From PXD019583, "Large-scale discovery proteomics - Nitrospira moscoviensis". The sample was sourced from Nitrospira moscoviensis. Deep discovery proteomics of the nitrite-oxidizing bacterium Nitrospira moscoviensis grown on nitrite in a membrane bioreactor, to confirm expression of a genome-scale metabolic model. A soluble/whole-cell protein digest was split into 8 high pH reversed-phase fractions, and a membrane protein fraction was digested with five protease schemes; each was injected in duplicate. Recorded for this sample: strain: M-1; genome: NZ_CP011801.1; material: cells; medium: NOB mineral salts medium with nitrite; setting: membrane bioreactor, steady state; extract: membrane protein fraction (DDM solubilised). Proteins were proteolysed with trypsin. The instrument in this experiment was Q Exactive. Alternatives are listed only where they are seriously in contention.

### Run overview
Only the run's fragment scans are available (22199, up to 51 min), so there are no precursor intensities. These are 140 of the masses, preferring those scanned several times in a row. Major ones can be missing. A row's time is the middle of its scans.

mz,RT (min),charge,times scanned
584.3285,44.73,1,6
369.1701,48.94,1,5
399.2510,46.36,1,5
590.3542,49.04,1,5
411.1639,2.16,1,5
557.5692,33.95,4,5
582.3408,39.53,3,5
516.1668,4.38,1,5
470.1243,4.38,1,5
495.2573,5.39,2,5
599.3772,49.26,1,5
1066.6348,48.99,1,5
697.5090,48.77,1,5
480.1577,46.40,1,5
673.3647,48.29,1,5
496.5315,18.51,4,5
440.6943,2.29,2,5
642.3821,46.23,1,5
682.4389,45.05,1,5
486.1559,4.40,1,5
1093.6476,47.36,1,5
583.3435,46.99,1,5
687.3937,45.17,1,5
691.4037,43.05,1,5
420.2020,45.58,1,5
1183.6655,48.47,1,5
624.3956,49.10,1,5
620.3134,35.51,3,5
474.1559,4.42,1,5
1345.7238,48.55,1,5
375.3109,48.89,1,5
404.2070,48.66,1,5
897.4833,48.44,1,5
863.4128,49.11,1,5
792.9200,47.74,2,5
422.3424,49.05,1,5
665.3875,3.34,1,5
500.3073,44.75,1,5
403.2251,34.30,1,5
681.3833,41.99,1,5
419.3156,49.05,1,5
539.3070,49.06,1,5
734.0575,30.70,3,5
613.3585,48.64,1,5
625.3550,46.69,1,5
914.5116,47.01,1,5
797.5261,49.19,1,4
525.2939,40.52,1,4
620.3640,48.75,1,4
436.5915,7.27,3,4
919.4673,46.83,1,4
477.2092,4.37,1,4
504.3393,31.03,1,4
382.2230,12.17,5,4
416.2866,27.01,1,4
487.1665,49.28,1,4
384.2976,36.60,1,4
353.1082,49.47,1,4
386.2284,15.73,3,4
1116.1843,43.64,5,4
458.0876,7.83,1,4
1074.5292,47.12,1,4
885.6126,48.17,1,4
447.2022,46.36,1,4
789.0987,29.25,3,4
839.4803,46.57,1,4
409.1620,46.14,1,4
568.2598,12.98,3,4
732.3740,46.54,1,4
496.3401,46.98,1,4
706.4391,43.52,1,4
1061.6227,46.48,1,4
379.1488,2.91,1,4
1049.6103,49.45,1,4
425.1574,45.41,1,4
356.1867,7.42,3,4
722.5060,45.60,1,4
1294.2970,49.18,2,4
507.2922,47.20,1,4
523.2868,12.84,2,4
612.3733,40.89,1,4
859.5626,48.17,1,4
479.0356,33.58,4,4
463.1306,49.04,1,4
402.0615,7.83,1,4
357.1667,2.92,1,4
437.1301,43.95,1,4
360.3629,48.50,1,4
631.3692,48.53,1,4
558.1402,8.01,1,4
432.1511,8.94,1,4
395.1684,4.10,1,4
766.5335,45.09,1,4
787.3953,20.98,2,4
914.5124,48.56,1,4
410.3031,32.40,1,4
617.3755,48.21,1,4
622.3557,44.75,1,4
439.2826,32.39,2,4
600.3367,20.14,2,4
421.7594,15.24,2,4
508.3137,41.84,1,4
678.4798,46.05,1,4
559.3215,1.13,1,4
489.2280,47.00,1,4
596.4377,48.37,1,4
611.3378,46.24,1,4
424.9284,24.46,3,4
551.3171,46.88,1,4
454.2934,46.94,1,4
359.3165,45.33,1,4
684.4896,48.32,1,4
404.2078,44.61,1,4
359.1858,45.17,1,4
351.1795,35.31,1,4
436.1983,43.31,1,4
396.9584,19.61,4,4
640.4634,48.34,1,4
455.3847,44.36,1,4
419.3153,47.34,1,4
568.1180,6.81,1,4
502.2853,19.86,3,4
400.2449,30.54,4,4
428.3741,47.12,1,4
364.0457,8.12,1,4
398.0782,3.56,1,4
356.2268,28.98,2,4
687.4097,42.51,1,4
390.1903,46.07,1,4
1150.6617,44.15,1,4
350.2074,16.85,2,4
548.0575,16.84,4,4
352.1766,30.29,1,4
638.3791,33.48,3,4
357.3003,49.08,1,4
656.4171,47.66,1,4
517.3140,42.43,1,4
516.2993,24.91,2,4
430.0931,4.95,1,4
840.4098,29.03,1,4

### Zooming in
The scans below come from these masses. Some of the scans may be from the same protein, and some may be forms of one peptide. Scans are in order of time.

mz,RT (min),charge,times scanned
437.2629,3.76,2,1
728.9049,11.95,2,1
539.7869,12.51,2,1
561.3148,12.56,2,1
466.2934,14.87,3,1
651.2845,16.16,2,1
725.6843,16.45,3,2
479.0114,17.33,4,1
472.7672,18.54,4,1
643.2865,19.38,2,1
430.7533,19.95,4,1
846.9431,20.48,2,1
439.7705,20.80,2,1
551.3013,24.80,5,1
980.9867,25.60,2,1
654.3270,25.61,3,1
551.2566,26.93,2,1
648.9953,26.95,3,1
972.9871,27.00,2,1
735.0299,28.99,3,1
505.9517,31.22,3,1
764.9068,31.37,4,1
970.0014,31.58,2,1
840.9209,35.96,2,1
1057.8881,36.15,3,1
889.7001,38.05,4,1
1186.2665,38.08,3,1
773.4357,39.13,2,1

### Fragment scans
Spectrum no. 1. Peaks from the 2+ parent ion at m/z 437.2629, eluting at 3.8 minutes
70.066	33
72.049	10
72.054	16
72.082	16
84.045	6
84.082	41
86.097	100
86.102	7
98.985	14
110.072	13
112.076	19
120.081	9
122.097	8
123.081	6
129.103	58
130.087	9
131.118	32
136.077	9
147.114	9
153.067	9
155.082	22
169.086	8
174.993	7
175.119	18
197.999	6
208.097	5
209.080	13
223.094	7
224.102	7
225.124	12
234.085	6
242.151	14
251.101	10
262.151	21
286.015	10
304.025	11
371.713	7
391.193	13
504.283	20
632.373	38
What it could be:
* LQKIESR	99%
Marked peaks: 175.119 = y1 | 262.151 = y2 | 391.193 = y3 | 504.283 = y4 | 632.373 = y5 | 242.151 = b2 | 371.713 = y6-H2O^2 | 225.124 = b2-NH3 | 84.045 = Imm-E-H2O | 84.082 = Imm-K-NH3 | 86.097 = Imm-L/I

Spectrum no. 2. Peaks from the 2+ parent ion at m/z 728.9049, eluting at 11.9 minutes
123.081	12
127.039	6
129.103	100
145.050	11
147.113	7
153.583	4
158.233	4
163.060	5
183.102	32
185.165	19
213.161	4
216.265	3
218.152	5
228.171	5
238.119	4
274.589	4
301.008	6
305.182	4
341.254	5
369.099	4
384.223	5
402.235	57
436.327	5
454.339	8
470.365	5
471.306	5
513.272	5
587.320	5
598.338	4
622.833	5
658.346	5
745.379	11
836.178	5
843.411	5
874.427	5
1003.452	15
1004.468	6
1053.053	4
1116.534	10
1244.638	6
What it could be:
* LVKLEESAGQPSAK	99%
Marked peaks: 147.113 = y1 | 218.152 = y2 | 305.182 = y3 | 402.235 = y4 | 587.320 = y6 | 658.346 = y7 | 745.379 = y8 | 874.427 = y9 | 1003.452 = y10 | 1116.534 = y11 | 1244.638 = y12 | 622.833 = y12^2 | 213.161 = b2 | 341.254 = b3 | 454.339 = b4 | 129.103 = y1-H2O | 384.223 = y4-H2O | 513.272 = y5-NH3 | 436.327 = b4-H2O | 185.165 = a2 | 228.171 = internal-VK

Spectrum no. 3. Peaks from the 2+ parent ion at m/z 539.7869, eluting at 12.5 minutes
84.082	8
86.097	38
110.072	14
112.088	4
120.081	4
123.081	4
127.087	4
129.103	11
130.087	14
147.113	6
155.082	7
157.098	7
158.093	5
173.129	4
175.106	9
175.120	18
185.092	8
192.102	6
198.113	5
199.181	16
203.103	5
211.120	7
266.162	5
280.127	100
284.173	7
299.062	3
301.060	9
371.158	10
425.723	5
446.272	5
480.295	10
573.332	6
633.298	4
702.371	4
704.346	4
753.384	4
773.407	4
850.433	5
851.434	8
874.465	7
What it could be:
* ARFEELSAR	99%
Marked peaks: 175.120 = y1 | 446.272 = y4 | 704.346 = y6 | 851.434 = y7 | 633.298 = b5 | 158.093 = y1-NH3 | 211.120 = b2-NH3 | 86.097 = Imm-L/I | 112.088 = Imm-R-NH3 | 120.081 = Imm-F

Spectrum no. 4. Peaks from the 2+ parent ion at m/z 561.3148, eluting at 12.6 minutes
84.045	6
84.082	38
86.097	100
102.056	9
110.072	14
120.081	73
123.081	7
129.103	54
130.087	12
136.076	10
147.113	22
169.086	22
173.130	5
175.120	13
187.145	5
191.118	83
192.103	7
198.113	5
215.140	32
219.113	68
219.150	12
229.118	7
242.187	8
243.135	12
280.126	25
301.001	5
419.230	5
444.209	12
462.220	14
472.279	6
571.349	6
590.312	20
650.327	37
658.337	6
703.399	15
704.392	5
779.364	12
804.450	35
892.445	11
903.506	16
What it could be:
* AFVTLKEGEK	99%
Marked peaks: 147.113 = y1 | 462.220 = y4 | 590.312 = y5 | 703.399 = y6 | 804.450 = y7 | 903.506 = y8 | 219.113 = b2 | 419.230 = b4 | 129.103 = y1-H2O | 130.087 = y1-NH3 | 444.209 = y4-H2O | 191.118 = a2 | 187.145 = internal-TL-CO | 215.140 = internal-TL | 242.187 = internal-LK | 472.279 = internal-TLKE | 84.045 = Imm-E-H2O | 84.082 = Imm-K-NH3 | 86.097 = Imm-L/I | 102.056 = Imm-E | 120.081 = Imm-F

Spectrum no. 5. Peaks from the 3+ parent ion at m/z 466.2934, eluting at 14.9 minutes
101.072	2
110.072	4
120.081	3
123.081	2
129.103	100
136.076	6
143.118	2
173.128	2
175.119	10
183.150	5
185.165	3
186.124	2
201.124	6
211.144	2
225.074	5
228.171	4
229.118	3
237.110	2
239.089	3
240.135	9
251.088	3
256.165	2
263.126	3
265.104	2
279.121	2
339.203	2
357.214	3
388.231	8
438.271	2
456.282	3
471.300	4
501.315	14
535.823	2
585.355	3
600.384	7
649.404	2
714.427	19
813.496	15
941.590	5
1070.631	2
What it could be:
* VKVEKVNVLNVR	99%
Marked peaks: 175.119 = y1 | 388.231 = y3 | 501.315 = y4 | 600.384 = y5 | 714.427 = y6 | 813.496 = y7 | 941.590 = y8 | 471.300 = y8^2 | 1070.631 = y9 | 535.823 = y9^2 | 585.355 = y10^2 | 649.404 = y11^2 | 228.171 = b2 | 456.282 = b4 | 211.144 = b2-NH3 | 438.271 = b4-H2O | 339.203 = internal-KVE-H2O | 357.214 = internal-KVE

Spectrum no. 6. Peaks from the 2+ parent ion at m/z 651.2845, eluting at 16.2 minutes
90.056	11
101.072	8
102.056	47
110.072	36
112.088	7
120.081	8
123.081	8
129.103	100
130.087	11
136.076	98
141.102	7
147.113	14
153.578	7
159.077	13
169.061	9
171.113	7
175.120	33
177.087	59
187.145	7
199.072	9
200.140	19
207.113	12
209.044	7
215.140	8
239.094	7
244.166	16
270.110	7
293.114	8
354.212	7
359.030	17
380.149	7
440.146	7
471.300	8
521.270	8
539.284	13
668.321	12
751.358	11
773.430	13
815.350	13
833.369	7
What it could be:
* EGEKLEM[Oxidation]YESA	90%
Marked peaks: 90.056 = y1 | 177.087 = y2 | 833.369 = b7 | 169.061 = b2-H2O | 539.284 = b5-H2O | 668.321 = b6-H2O | 815.350 = b7-H2O | 102.056 = a1 | 159.077 = a2 | 293.114 = internal-YE | 440.146 = internal-EM[Oxidation]Y | 136.076 = Imm-Y

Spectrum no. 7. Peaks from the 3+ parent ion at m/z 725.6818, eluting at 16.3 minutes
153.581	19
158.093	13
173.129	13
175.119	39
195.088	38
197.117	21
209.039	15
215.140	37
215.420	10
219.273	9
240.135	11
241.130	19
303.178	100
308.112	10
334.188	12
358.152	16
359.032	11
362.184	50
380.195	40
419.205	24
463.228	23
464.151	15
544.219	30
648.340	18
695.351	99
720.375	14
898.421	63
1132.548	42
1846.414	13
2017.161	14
What it could be: unknown

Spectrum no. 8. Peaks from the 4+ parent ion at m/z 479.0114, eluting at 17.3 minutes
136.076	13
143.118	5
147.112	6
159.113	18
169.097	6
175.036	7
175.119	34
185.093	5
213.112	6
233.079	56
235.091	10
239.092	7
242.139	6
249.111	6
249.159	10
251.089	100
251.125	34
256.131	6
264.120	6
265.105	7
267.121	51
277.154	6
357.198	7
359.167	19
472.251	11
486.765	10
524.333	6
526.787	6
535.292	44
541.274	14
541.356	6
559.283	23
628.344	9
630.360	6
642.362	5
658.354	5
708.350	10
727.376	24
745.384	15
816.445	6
What it could be:
* RSDISVSVPSNTEPLRR	99%
Marked peaks: 175.119 = y1 | 541.356 = y4 | 486.765 = y8^2 | 535.292 = y9^2 | 357.198 = y9^3 | 628.344 = y11^2 | 359.167 = b3 | 472.251 = b4 | 559.283 = b5 | 658.354 = b6 | 745.384 = b7 | 524.333 = y4-NH3 | 541.274 = b5-H2O | 727.376 = b7-H2O | 630.360 = a6

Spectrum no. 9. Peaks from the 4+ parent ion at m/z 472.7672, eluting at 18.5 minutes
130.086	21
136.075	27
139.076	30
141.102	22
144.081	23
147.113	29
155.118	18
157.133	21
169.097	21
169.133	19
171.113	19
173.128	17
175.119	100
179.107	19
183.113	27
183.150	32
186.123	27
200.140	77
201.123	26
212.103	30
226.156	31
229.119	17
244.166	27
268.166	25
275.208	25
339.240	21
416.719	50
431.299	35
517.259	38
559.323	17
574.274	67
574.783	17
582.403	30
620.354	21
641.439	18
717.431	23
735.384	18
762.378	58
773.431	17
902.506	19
What it could be:
* IVRDYDVPNVSEKVVR	50%
* another sequence or form	50%
Marked peaks: 175.119 = y1 | 717.431 = y6 | 762.378 = b6 | 136.075 = Imm-Y

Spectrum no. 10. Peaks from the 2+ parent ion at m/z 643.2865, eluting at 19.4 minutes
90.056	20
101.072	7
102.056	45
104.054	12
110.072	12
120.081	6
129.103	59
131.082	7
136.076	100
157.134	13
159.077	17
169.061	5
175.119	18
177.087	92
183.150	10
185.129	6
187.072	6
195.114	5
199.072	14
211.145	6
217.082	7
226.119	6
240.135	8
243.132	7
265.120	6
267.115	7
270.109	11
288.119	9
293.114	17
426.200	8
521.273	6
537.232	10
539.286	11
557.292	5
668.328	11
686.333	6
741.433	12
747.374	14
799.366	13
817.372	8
Relative to scan 6, the neutral mass is about 16.00 Da lighter. Shared peaks include scan 6's y1 and y2. Moved by the same mass: that scan's b7 to 817.372.
What it could be:
* EGEKLEMYESA	99%
Marked peaks: 90.056 = y1 | 177.087 = y2 | 187.072 = b2 | 557.292 = b5 | 686.333 = b6 | 817.372 = b7 | 169.061 = b2-H2O | 426.200 = b4-H2O | 539.286 = b5-H2O | 668.328 = b6-H2O | 799.366 = b7-H2O | 102.056 = a1 | 159.077 = a2 | 288.119 = a3 | 199.072 = internal-ES-H2O | 217.082 = internal-ES | 243.132 = internal-LE | 265.120 = internal-YE-CO | 293.114 = internal-YE | 104.054 = Imm-M | 136.076 = Imm-Y

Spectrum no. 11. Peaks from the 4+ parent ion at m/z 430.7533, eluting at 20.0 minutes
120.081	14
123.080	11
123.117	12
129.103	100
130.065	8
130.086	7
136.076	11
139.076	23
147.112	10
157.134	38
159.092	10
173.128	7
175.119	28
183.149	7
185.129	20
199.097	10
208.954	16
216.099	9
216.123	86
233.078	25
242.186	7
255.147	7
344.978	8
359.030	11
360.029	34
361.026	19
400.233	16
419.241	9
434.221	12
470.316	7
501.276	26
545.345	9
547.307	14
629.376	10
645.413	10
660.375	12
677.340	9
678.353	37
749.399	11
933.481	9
What it could be:
* LTDRLLHELKTAGRP	60%
* another sequence or form	40%
Marked peaks: 400.233 = y4 | 501.276 = y5 | 629.376 = y6 | 255.147 = y2-NH3

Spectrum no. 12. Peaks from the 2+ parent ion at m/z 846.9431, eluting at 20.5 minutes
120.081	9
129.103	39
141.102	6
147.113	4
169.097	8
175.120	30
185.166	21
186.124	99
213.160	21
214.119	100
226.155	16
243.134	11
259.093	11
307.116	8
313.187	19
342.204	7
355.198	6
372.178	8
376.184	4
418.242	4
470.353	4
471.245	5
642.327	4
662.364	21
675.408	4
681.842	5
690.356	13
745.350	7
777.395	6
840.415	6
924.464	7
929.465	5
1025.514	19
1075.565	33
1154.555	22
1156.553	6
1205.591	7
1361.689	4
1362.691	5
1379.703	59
What it could be:
* VLEEFPTSDESKLAK	90%
Marked peaks: 147.113 = y1 | 675.408 = y6 | 1075.565 = y10 | 213.160 = b2 | 342.204 = b3 | 471.245 = b4 | 129.103 = y1-H2O | 185.166 = a2 | 120.081 = Imm-F
Probably co-isolated: NVVPKETFDMIKDR (2+, m/z 846.44): 175.120 = y1 | 214.119 = b2 | 313.187 = b3 | 418.242 = y3 | 662.364 = y5 | 777.395 = y6 | 924.464 = y7 | 1025.514 = y8 | 1154.555 = y9 | 1379.703 = y11

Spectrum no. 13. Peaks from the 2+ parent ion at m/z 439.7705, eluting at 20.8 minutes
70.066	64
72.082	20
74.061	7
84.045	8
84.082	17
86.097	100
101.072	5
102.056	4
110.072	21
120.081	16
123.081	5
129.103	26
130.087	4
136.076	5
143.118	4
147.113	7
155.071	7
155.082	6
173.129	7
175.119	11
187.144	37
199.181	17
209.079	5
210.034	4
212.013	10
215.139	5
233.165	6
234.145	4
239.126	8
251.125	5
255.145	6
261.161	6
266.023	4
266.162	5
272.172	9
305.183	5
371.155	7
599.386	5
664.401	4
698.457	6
What it could be:
* TLFLVASK	99%
Marked peaks: 147.113 = y1 | 234.145 = y2 | 305.183 = y3 | 664.401 = y6 | 215.139 = b2 | 129.103 = y1-H2O | 130.087 = y1-NH3 | 74.061 = a1 | 187.144 = a2 | 233.165 = internal-LF-CO | 261.161 = internal-LF | 72.082 = Imm-V | 84.082 = Imm-K-NH3 | 86.097 = Imm-L/I | 120.081 = Imm-F

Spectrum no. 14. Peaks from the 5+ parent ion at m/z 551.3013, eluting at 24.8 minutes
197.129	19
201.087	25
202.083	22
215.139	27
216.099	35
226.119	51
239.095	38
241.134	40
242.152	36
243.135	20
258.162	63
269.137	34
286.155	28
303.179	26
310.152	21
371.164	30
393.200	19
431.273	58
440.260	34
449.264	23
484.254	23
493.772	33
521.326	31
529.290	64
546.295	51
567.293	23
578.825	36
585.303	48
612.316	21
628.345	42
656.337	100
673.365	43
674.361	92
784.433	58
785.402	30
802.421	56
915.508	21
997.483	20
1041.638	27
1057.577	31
What it could be: no peptide assigned

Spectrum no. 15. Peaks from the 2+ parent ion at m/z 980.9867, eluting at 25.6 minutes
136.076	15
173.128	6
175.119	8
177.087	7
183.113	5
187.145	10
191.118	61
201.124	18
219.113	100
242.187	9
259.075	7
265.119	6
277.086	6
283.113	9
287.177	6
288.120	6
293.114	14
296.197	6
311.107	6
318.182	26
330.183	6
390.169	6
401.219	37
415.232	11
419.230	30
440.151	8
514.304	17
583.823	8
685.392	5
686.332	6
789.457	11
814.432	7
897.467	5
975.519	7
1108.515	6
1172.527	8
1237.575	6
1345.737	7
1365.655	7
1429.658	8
Against scan 4, the neutral mass is about 839.34 Da heavier. The peaks in common include scan 4's b2 and b4. Moved by the same mass: that scan's y5 to 1429.658 (y12 here).
What it could be:
* AFVTLKEGEKLEM[Oxidation]YESA	99%
Marked peaks: 177.087 = y2 | 1172.527 = y10 | 1429.658 = y12 | 219.113 = b2 | 318.182 = b3 | 419.230 = b4 | 789.457 = b7 | 975.519 = b9 | 1345.737 = b12 | 288.120 = y3-H2O | 1108.515 = y10-CH4SO | 1365.655 = y12-CH4SO | 401.219 = b4-H2O | 514.304 = b5-H2O | 415.232 = b8-NH3^2 | 191.118 = a2 | 173.128 = internal-VT-CO | 183.113 = internal-VT-H2O | 201.124 = internal-VT | 242.187 = internal-LK | 259.075 = internal-EM[Oxidation]-H2O | 265.119 = internal-YE-CO | 277.086 = internal-EM[Oxidation] | 283.113 = internal-M[Oxidation]Y-CO | 293.114 = internal-YE | 311.107 = internal-M[Oxidation]Y | 390.169 = internal-LEM[Oxidation] | 440.151 = internal-EM[Oxidation]Y | 136.076 = Imm-Y

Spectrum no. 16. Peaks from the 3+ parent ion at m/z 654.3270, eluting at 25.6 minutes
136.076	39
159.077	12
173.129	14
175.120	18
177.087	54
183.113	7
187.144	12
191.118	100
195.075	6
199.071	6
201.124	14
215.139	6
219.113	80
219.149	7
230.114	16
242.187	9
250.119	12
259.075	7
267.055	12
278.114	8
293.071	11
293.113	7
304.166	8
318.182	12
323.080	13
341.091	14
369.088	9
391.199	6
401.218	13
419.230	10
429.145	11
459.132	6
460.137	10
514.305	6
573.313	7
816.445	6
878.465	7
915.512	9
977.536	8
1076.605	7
Same neutral mass as scan 15, at another charge and at about the same time. The peaks in common include scan 15's b2, b3, b4 and y2.
What it could be:
* AFVTLKEGEKLEM[Oxidation]YESA	90%
Marked peaks: 177.087 = y2 | 219.113 = b2 | 318.182 = b3 | 419.230 = b4 | 159.077 = y2-H2O | 401.218 = b4-H2O | 514.305 = b5-H2O | 191.118 = a2 | 173.129 = internal-VT-CO | 183.113 = internal-VT-H2O | 187.144 = internal-TL-CO | 201.124 = internal-VT | 215.139 = internal-TL | 242.187 = internal-LK | 293.113 = internal-YE | 136.076 = Imm-Y

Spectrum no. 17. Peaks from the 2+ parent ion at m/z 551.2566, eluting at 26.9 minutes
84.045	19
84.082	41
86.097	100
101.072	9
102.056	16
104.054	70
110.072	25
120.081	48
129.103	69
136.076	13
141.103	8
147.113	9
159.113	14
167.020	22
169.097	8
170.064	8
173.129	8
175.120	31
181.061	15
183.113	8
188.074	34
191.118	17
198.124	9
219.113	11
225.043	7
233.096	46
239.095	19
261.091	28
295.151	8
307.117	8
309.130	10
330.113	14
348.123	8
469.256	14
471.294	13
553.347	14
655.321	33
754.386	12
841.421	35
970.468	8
What it could be:
* MESVGEFFR	99%
Marked peaks: 175.120 = y1 | 469.256 = y3 | 655.321 = y5 | 754.386 = y6 | 841.421 = y7 | 970.468 = y8 | 261.091 = b2 | 348.123 = b3 | 330.113 = b3-H2O | 233.096 = a2 | 84.045 = Imm-E-H2O | 102.056 = Imm-E | 104.054 = Imm-M | 120.081 = Imm-F

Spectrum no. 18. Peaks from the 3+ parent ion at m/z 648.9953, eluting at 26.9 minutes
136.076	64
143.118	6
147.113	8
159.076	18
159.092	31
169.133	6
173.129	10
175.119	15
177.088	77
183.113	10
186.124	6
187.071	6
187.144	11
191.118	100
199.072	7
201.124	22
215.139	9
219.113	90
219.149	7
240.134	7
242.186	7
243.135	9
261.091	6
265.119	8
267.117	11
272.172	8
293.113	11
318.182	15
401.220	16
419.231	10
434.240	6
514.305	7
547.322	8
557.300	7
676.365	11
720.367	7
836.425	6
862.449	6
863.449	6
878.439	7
Against scan 15, the neutral mass is about 15.99 Da lighter. The peaks in common include scan 15's b2, b3, b4 and y2.
What it could be:
* AFVTLKEGEKLEMYESA	90%
Marked peaks: 177.088 = y2 | 219.113 = b2 | 318.182 = b3 | 419.231 = b4 | 159.076 = y2-H2O | 401.220 = b4-H2O | 514.305 = b5-H2O | 191.118 = a2 | 173.129 = internal-VT-CO | 183.113 = internal-VT-H2O | 187.071 = internal-EG | 187.144 = internal-TL-CO | 201.124 = internal-VT | 215.139 = internal-TL | 242.186 = internal-LK | 243.135 = internal-LE | 261.091 = internal-EM | 265.119 = internal-YE-CO | 293.113 = internal-YE | 136.076 = Imm-Y

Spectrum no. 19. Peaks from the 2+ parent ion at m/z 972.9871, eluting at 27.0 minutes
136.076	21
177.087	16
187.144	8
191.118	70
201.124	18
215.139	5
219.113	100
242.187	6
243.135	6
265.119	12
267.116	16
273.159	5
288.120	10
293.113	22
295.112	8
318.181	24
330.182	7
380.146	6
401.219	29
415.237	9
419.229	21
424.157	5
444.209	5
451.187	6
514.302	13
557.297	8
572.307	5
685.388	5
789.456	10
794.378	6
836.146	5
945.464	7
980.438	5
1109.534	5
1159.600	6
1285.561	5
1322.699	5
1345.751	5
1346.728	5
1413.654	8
The same neutral mass as scan 18, in a different charge state and at about the same time. Recurring here: scan 18's b2, b3, b4 and y2.
What it could be:
* AFVTLKEGEKLEMYESA	99%
Marked peaks: 177.087 = y2 | 1285.561 = y11 | 1413.654 = y12 | 219.113 = b2 | 318.181 = b3 | 419.229 = b4 | 789.456 = b7 | 288.120 = y3-H2O | 451.187 = y4-H2O | 401.219 = b4-H2O | 514.302 = b5-H2O | 191.118 = a2 | 187.144 = internal-TL-CO | 201.124 = internal-VT | 215.139 = internal-TL | 242.187 = internal-LK | 243.135 = internal-LE | 265.119 = internal-YE-CO | 267.116 = internal-MY-CO | 293.113 = internal-YE | 295.112 = internal-MY | 380.146 = internal-YES | 424.157 = internal-EMY | 444.209 = internal-KEGE | 136.076 = Imm-Y

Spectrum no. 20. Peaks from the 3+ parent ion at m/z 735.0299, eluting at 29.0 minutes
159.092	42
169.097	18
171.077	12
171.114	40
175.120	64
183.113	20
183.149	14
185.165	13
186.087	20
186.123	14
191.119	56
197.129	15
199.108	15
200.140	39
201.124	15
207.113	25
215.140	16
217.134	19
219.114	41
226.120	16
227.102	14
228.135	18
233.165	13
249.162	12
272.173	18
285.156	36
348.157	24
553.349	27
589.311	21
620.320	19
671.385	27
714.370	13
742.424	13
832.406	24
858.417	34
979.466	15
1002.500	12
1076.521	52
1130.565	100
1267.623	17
What it could be:
* MRTPVESGPATPFQDWVER	90%
Marked peaks: 175.120 = y1 | 589.311 = y4 | 832.406 = y6 | 979.466 = y7 | 1076.521 = y8 | 714.370 = b6 | 858.417 = b8 | 226.120 = internal-GPA | 159.092 = Imm-W

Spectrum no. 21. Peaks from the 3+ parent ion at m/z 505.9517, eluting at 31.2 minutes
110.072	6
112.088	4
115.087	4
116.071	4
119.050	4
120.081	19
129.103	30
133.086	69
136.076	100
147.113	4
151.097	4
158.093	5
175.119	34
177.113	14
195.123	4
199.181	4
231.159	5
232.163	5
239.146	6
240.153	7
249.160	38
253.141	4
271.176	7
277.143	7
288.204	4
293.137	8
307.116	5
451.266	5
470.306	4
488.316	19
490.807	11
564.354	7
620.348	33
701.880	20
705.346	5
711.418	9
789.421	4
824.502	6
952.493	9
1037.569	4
What it could be:
* LYGSDRLFLYLR	99%
Marked peaks: 175.119 = y1 | 288.204 = y2 | 451.266 = y3 | 564.354 = y4 | 711.418 = y5 | 824.502 = y6 | 490.807 = y7^2 | 620.348 = y10^2 | 701.880 = y11^2 | 952.493 = b8 | 158.093 = y1-NH3 | 271.176 = y2-NH3 | 249.160 = a2 | 112.088 = Imm-R-NH3 | 120.081 = Imm-F | 136.076 = Imm-Y

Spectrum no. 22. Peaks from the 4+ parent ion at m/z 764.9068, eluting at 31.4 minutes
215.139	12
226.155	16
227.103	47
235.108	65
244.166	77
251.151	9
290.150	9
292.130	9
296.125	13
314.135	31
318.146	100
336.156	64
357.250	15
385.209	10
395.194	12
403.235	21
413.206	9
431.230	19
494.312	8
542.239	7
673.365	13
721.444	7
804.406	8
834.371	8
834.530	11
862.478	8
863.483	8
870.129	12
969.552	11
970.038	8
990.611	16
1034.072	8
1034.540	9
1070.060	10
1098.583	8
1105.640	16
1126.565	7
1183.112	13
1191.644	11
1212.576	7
What it could be:
* SFTLPESVEEGGVKAEYKDGVLNLHLPK	99%
Marked peaks: 244.166 = y2 | 357.250 = y3 | 494.312 = y4 | 721.444 = y6 | 834.530 = y7 | 990.611 = y9 | 1105.640 = y10 | 969.552 = y18^2 | 1034.072 = y19^2 | 1098.583 = y20^2 | 1191.644 = y22^2 | 870.129 = y24^3 | 235.108 = b2 | 336.156 = b3 | 226.155 = y2-H2O | 318.146 = b3-H2O | 431.230 = b4-H2O | 215.139 = internal-TL | 227.103 = internal-PE | 251.151 = internal-LH | 296.125 = internal-PES-H2O | 314.135 = internal-PES | 385.209 = internal-DGVL | 413.206 = internal-PESV

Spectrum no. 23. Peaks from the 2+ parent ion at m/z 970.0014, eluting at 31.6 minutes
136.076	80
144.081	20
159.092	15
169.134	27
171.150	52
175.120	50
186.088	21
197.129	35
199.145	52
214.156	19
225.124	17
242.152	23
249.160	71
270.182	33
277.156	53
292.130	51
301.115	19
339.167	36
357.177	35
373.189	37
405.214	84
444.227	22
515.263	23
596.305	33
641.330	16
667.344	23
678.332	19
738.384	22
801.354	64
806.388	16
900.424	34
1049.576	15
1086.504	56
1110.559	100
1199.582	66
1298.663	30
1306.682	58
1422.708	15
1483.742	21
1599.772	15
What it could be:
* VVAADGQVLWVGNYYER	90%
Marked peaks: 175.120 = y1 | 801.354 = y6 | 900.424 = y7 | 1086.504 = y8 | 1199.582 = y9 | 1298.663 = y10 | 1483.742 = y12 | 199.145 = b2 | 270.182 = b3 | 641.330 = b7 | 171.150 = a2 | 242.152 = internal-VAA | 301.115 = internal-DGQ | 357.177 = internal-VAAD | 136.076 = Imm-Y | 159.092 = Imm-W

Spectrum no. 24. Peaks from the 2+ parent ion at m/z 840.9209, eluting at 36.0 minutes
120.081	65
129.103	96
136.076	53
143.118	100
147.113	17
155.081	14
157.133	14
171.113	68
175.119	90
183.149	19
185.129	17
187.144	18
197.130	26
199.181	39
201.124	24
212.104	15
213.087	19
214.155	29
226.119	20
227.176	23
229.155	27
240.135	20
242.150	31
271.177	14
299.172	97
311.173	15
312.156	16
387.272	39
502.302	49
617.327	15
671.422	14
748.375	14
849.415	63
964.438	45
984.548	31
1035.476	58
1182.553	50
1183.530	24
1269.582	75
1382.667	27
What it could be:
* GIQLSFADTMDDVIR	99%
Marked peaks: 175.119 = y1 | 387.272 = y3 | 502.302 = y4 | 617.327 = y5 | 748.375 = y6 | 849.415 = y7 | 964.438 = y8 | 1035.476 = y9 | 1182.553 = y10 | 1269.582 = y11 | 1382.667 = y12 | 171.113 = b2 | 299.172 = b3 | 143.118 = a2 | 271.177 = a3 | 201.124 = internal-LS | 214.155 = internal-IQ-CO | 242.150 = internal-IQ | 120.081 = Imm-F

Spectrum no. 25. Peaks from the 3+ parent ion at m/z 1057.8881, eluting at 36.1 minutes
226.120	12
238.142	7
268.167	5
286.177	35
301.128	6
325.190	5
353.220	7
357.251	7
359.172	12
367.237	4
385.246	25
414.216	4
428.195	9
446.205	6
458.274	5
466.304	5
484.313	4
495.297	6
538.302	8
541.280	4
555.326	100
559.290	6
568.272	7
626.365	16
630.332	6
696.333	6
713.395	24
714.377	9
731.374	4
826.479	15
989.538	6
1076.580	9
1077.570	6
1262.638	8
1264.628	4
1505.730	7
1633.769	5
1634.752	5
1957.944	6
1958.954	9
What it could be:
* TIAVVPFNSIATPQVQDQGESYLSAPPSVR	90%
Marked peaks: 458.274 = y4 | 555.326 = y5 | 626.365 = y6 | 713.395 = y7 | 826.479 = y8 | 989.538 = y9 | 1076.580 = y10 | 1262.638 = y12 | 1505.730 = y14 | 1633.769 = y15 | 1957.944 = y18 | 286.177 = b3 | 385.246 = b4 | 484.313 = b5 | 538.302 = y5-NH3 | 268.167 = b3-H2O | 367.237 = b4-H2O | 466.304 = b5-H2O | 357.251 = a4 | 226.120 = internal-PQ | 325.190 = internal-PQV | 359.172 = internal-PFN | 446.205 = internal-PFNS | 559.290 = internal-PFNSI | 568.272 = internal-PQVQD | 696.333 = internal-PQVQDQ | 1958.954 = y18+i

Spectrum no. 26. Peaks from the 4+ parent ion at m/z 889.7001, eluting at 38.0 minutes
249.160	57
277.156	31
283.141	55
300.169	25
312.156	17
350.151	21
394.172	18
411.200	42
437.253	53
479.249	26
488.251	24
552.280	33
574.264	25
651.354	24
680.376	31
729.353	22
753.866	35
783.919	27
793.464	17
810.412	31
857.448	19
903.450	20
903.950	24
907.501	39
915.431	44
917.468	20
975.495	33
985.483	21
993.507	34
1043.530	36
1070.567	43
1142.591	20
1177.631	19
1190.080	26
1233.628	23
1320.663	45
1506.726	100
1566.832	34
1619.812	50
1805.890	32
What it could be:
* FIKDFPGTSLAPNAQYWLGESYYNLKDYVR	90%
Marked peaks: 437.253 = y3 | 552.280 = y4 | 680.376 = y5 | 793.464 = y6 | 907.501 = y7 | 1070.567 = y8 | 1233.628 = y9 | 1320.663 = y10 | 1506.726 = y12 | 753.866 = y12^2 | 1619.812 = y13 | 810.412 = y13^2 | 1805.890 = y14 | 903.450 = y14^2 | 1190.080 = y19^2 | 651.354 = b5 | 993.507 = b9 | 1177.631 = b11 | 975.495 = b9-H2O | 488.251 = b9-H2O^2 | 283.141 = internal-APN | 350.151 = internal-YW | 411.200 = internal-PNAQ | 574.264 = internal-PNAQY | 903.950 = y14^2+i

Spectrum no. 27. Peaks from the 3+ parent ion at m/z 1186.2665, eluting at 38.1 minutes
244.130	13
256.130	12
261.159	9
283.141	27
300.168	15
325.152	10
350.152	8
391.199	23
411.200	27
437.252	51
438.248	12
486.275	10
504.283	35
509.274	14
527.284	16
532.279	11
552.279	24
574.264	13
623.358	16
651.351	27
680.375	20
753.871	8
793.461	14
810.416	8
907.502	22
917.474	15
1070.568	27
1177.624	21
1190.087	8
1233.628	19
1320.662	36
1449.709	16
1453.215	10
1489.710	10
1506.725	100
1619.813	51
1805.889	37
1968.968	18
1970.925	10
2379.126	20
What it could be:
* FIKDFPGTSLAPNAQYWLGESYYNLKDYVR with an M+1 precursor	99%
Marked peaks: 437.252 = y3 | 552.279 = y4 | 680.375 = y5 | 793.461 = y6 | 907.502 = y7 | 1070.568 = y8 | 1233.628 = y9 | 1320.662 = y10 | 1449.709 = y11 | 1506.725 = y12 | 753.871 = y12^2 | 1619.813 = y13 | 810.416 = y13^2 | 1805.889 = y14 | 1968.968 = y15 | 1190.087 = y19^2 | 1453.215 = y25^2 | 261.159 = b2 | 504.283 = b4 | 651.351 = b5 | 1177.624 = b11 | 1489.710 = y12-NH3 | 486.275 = b4-H2O | 244.130 = b4-NH3^2 | 623.358 = a5 | 256.130 = internal-PGT | 283.141 = internal-APN | 350.152 = internal-YW | 391.199 = internal-KDF | 411.200 = internal-PNAQ | 527.284 = internal-PGTSLA | 574.264 = internal-PNAQY

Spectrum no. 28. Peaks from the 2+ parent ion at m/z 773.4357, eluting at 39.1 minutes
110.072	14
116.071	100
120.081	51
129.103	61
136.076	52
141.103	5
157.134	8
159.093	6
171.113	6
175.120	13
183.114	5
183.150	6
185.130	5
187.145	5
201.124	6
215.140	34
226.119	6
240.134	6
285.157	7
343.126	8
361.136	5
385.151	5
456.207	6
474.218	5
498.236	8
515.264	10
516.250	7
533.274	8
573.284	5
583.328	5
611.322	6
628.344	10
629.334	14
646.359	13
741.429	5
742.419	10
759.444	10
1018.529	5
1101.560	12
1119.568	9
What it could be:
* IGNFTLISGDTIVVP	99%
Marked peaks: 116.071 = y1 | 215.140 = y2 | 171.113 = b2 | 285.157 = b3 | 533.274 = b5 | 646.359 = b6 | 759.444 = b7 | 1018.529 = b10 | 1119.568 = b11 | 515.264 = b5-H2O | 516.250 = b5-NH3 | 628.344 = b6-H2O | 629.334 = b6-NH3 | 741.429 = b7-H2O | 742.419 = b7-NH3 | 1101.560 = b11-H2O | 183.114 = internal-IS-H2O | 201.124 = internal-IS | 361.136 = internal-SGDT | 120.081 = Imm-F

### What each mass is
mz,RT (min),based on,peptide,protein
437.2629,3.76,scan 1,LQKIESR,Putative Tol-Pal system protein YbgF (A0A0K2GGJ8)
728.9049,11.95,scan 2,LVKLEESAGQPSAK,Putative Tol-Pal system protein YbgF (A0A0K2GGJ8)
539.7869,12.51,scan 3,ARFEELSAR,Putative Tol-Pal system protein YbgF (A0A0K2GGJ8)
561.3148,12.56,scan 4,AFVTLKEGEK,rplW
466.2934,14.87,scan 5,VKVEKVNVLNVR,rplW
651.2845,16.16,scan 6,EGEKLEM[Oxidation]YESA,rplW
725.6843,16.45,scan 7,no label,-
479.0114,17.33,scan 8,RSDISVSVPSNTEPLRR,Lipoprotein (A0A0K2G8H7)
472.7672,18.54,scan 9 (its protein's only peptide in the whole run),IVRDYDVPNVSEKVVR (only a guess),"UDP-N-acetylglucosamine 2-epimerase (A0A0K2GG94), if the peptide is right (rests on one peptide)"
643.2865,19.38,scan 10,EGEKLEMYESA,rplW
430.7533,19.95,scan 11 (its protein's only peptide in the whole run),LTDRLLHELKTAGRP (uncertain),"Antitoxin FitA-like ribbon-helix-helix domain-containing protein (A0A0K2GJU7), if the peptide is right (rests on one peptide)"
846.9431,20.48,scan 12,VLEEFPTSDESKLAK,Putative Tol-Pal system protein YbgF (A0A0K2GGJ8)
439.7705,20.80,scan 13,TLFLVASK,Glucose-6-phosphate isomerase (A0A0K2G769)
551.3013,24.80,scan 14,no label,-
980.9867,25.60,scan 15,AFVTLKEGEKLEM[Oxidation]YESA,rplW
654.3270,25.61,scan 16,AFVTLKEGEKLEM[Oxidation]YESA,rplW
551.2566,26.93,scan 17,MESVGEFFR,Cytoskeleton protein RodZ-like C-terminal domain-containing protein (A0A0K2GGV8)
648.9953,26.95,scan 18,AFVTLKEGEKLEMYESA,rplW
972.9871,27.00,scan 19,AFVTLKEGEKLEMYESA,rplW
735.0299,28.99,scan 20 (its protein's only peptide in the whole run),MRTPVESGPATPFQDWVER,recG (rests on one peptide)
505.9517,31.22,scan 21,LYGSDRLFLYLR,Glucose-6-phosphate isomerase (A0A0K2G769)
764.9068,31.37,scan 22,SFTLPESVEEGGVKAEYKDGVLNLHLPK,"Heat shock protein, Hsp20 family (A0A0K2GC20)"
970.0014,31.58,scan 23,VVAADGQVLWVGNYYER,Lipoprotein (A0A0K2G8H7)
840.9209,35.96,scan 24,GIQLSFADTMDDVIR,lon
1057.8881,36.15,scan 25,TIAVVPFNSIATPQVQDQGESYLSAPPSVR,Lipoprotein (A0A0K2G8H7)
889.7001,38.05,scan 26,FIKDFPGTSLAPNAQYWLGESYYNLKDYVR,Putative Tol-Pal system protein YbgF (A0A0K2GGJ8)
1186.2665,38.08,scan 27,FIKDFPGTSLAPNAQYWLGESYYNLKDYVR with an M+1 precursor,Putative Tol-Pal system protein YbgF (A0A0K2GGJ8)
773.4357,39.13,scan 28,IGNFTLISGDTIVVP,Uncharacterized protein (A0A0K2GGR2)

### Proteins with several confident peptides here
- Scans 1, 2, 3, 12, 26 and 27: 5 peptides of Putative Tol-Pal system protein YbgF (NITMOv2_3693, A0A0K2GGJ8). These scans cover residues 75-104, 164-193 and 238-252 of its 259 residues.
- Scans 4, 5, 6, 10, 15, 16, 18 and 19: 4 peptides of Large ribosomal subunit protein uL23 (rplW, A0A0K2G9I7). These scans cover residues 51-62 and 81-97 of its 97 residues.
- Scans 8, 23 and 25: 3 peptides of Lipoprotein (NITMOv2_0841, A0A0K2G8H7). These scans cover residues 46-92 and 184-200 of its 244 residues.
- Scans 13 and 21: 2 peptides of Glucose-6-phosphate isomerase (NITMOv2_0275, A0A0K2G769). These scans cover residues 134-141 and 307-318 of its 564 residues.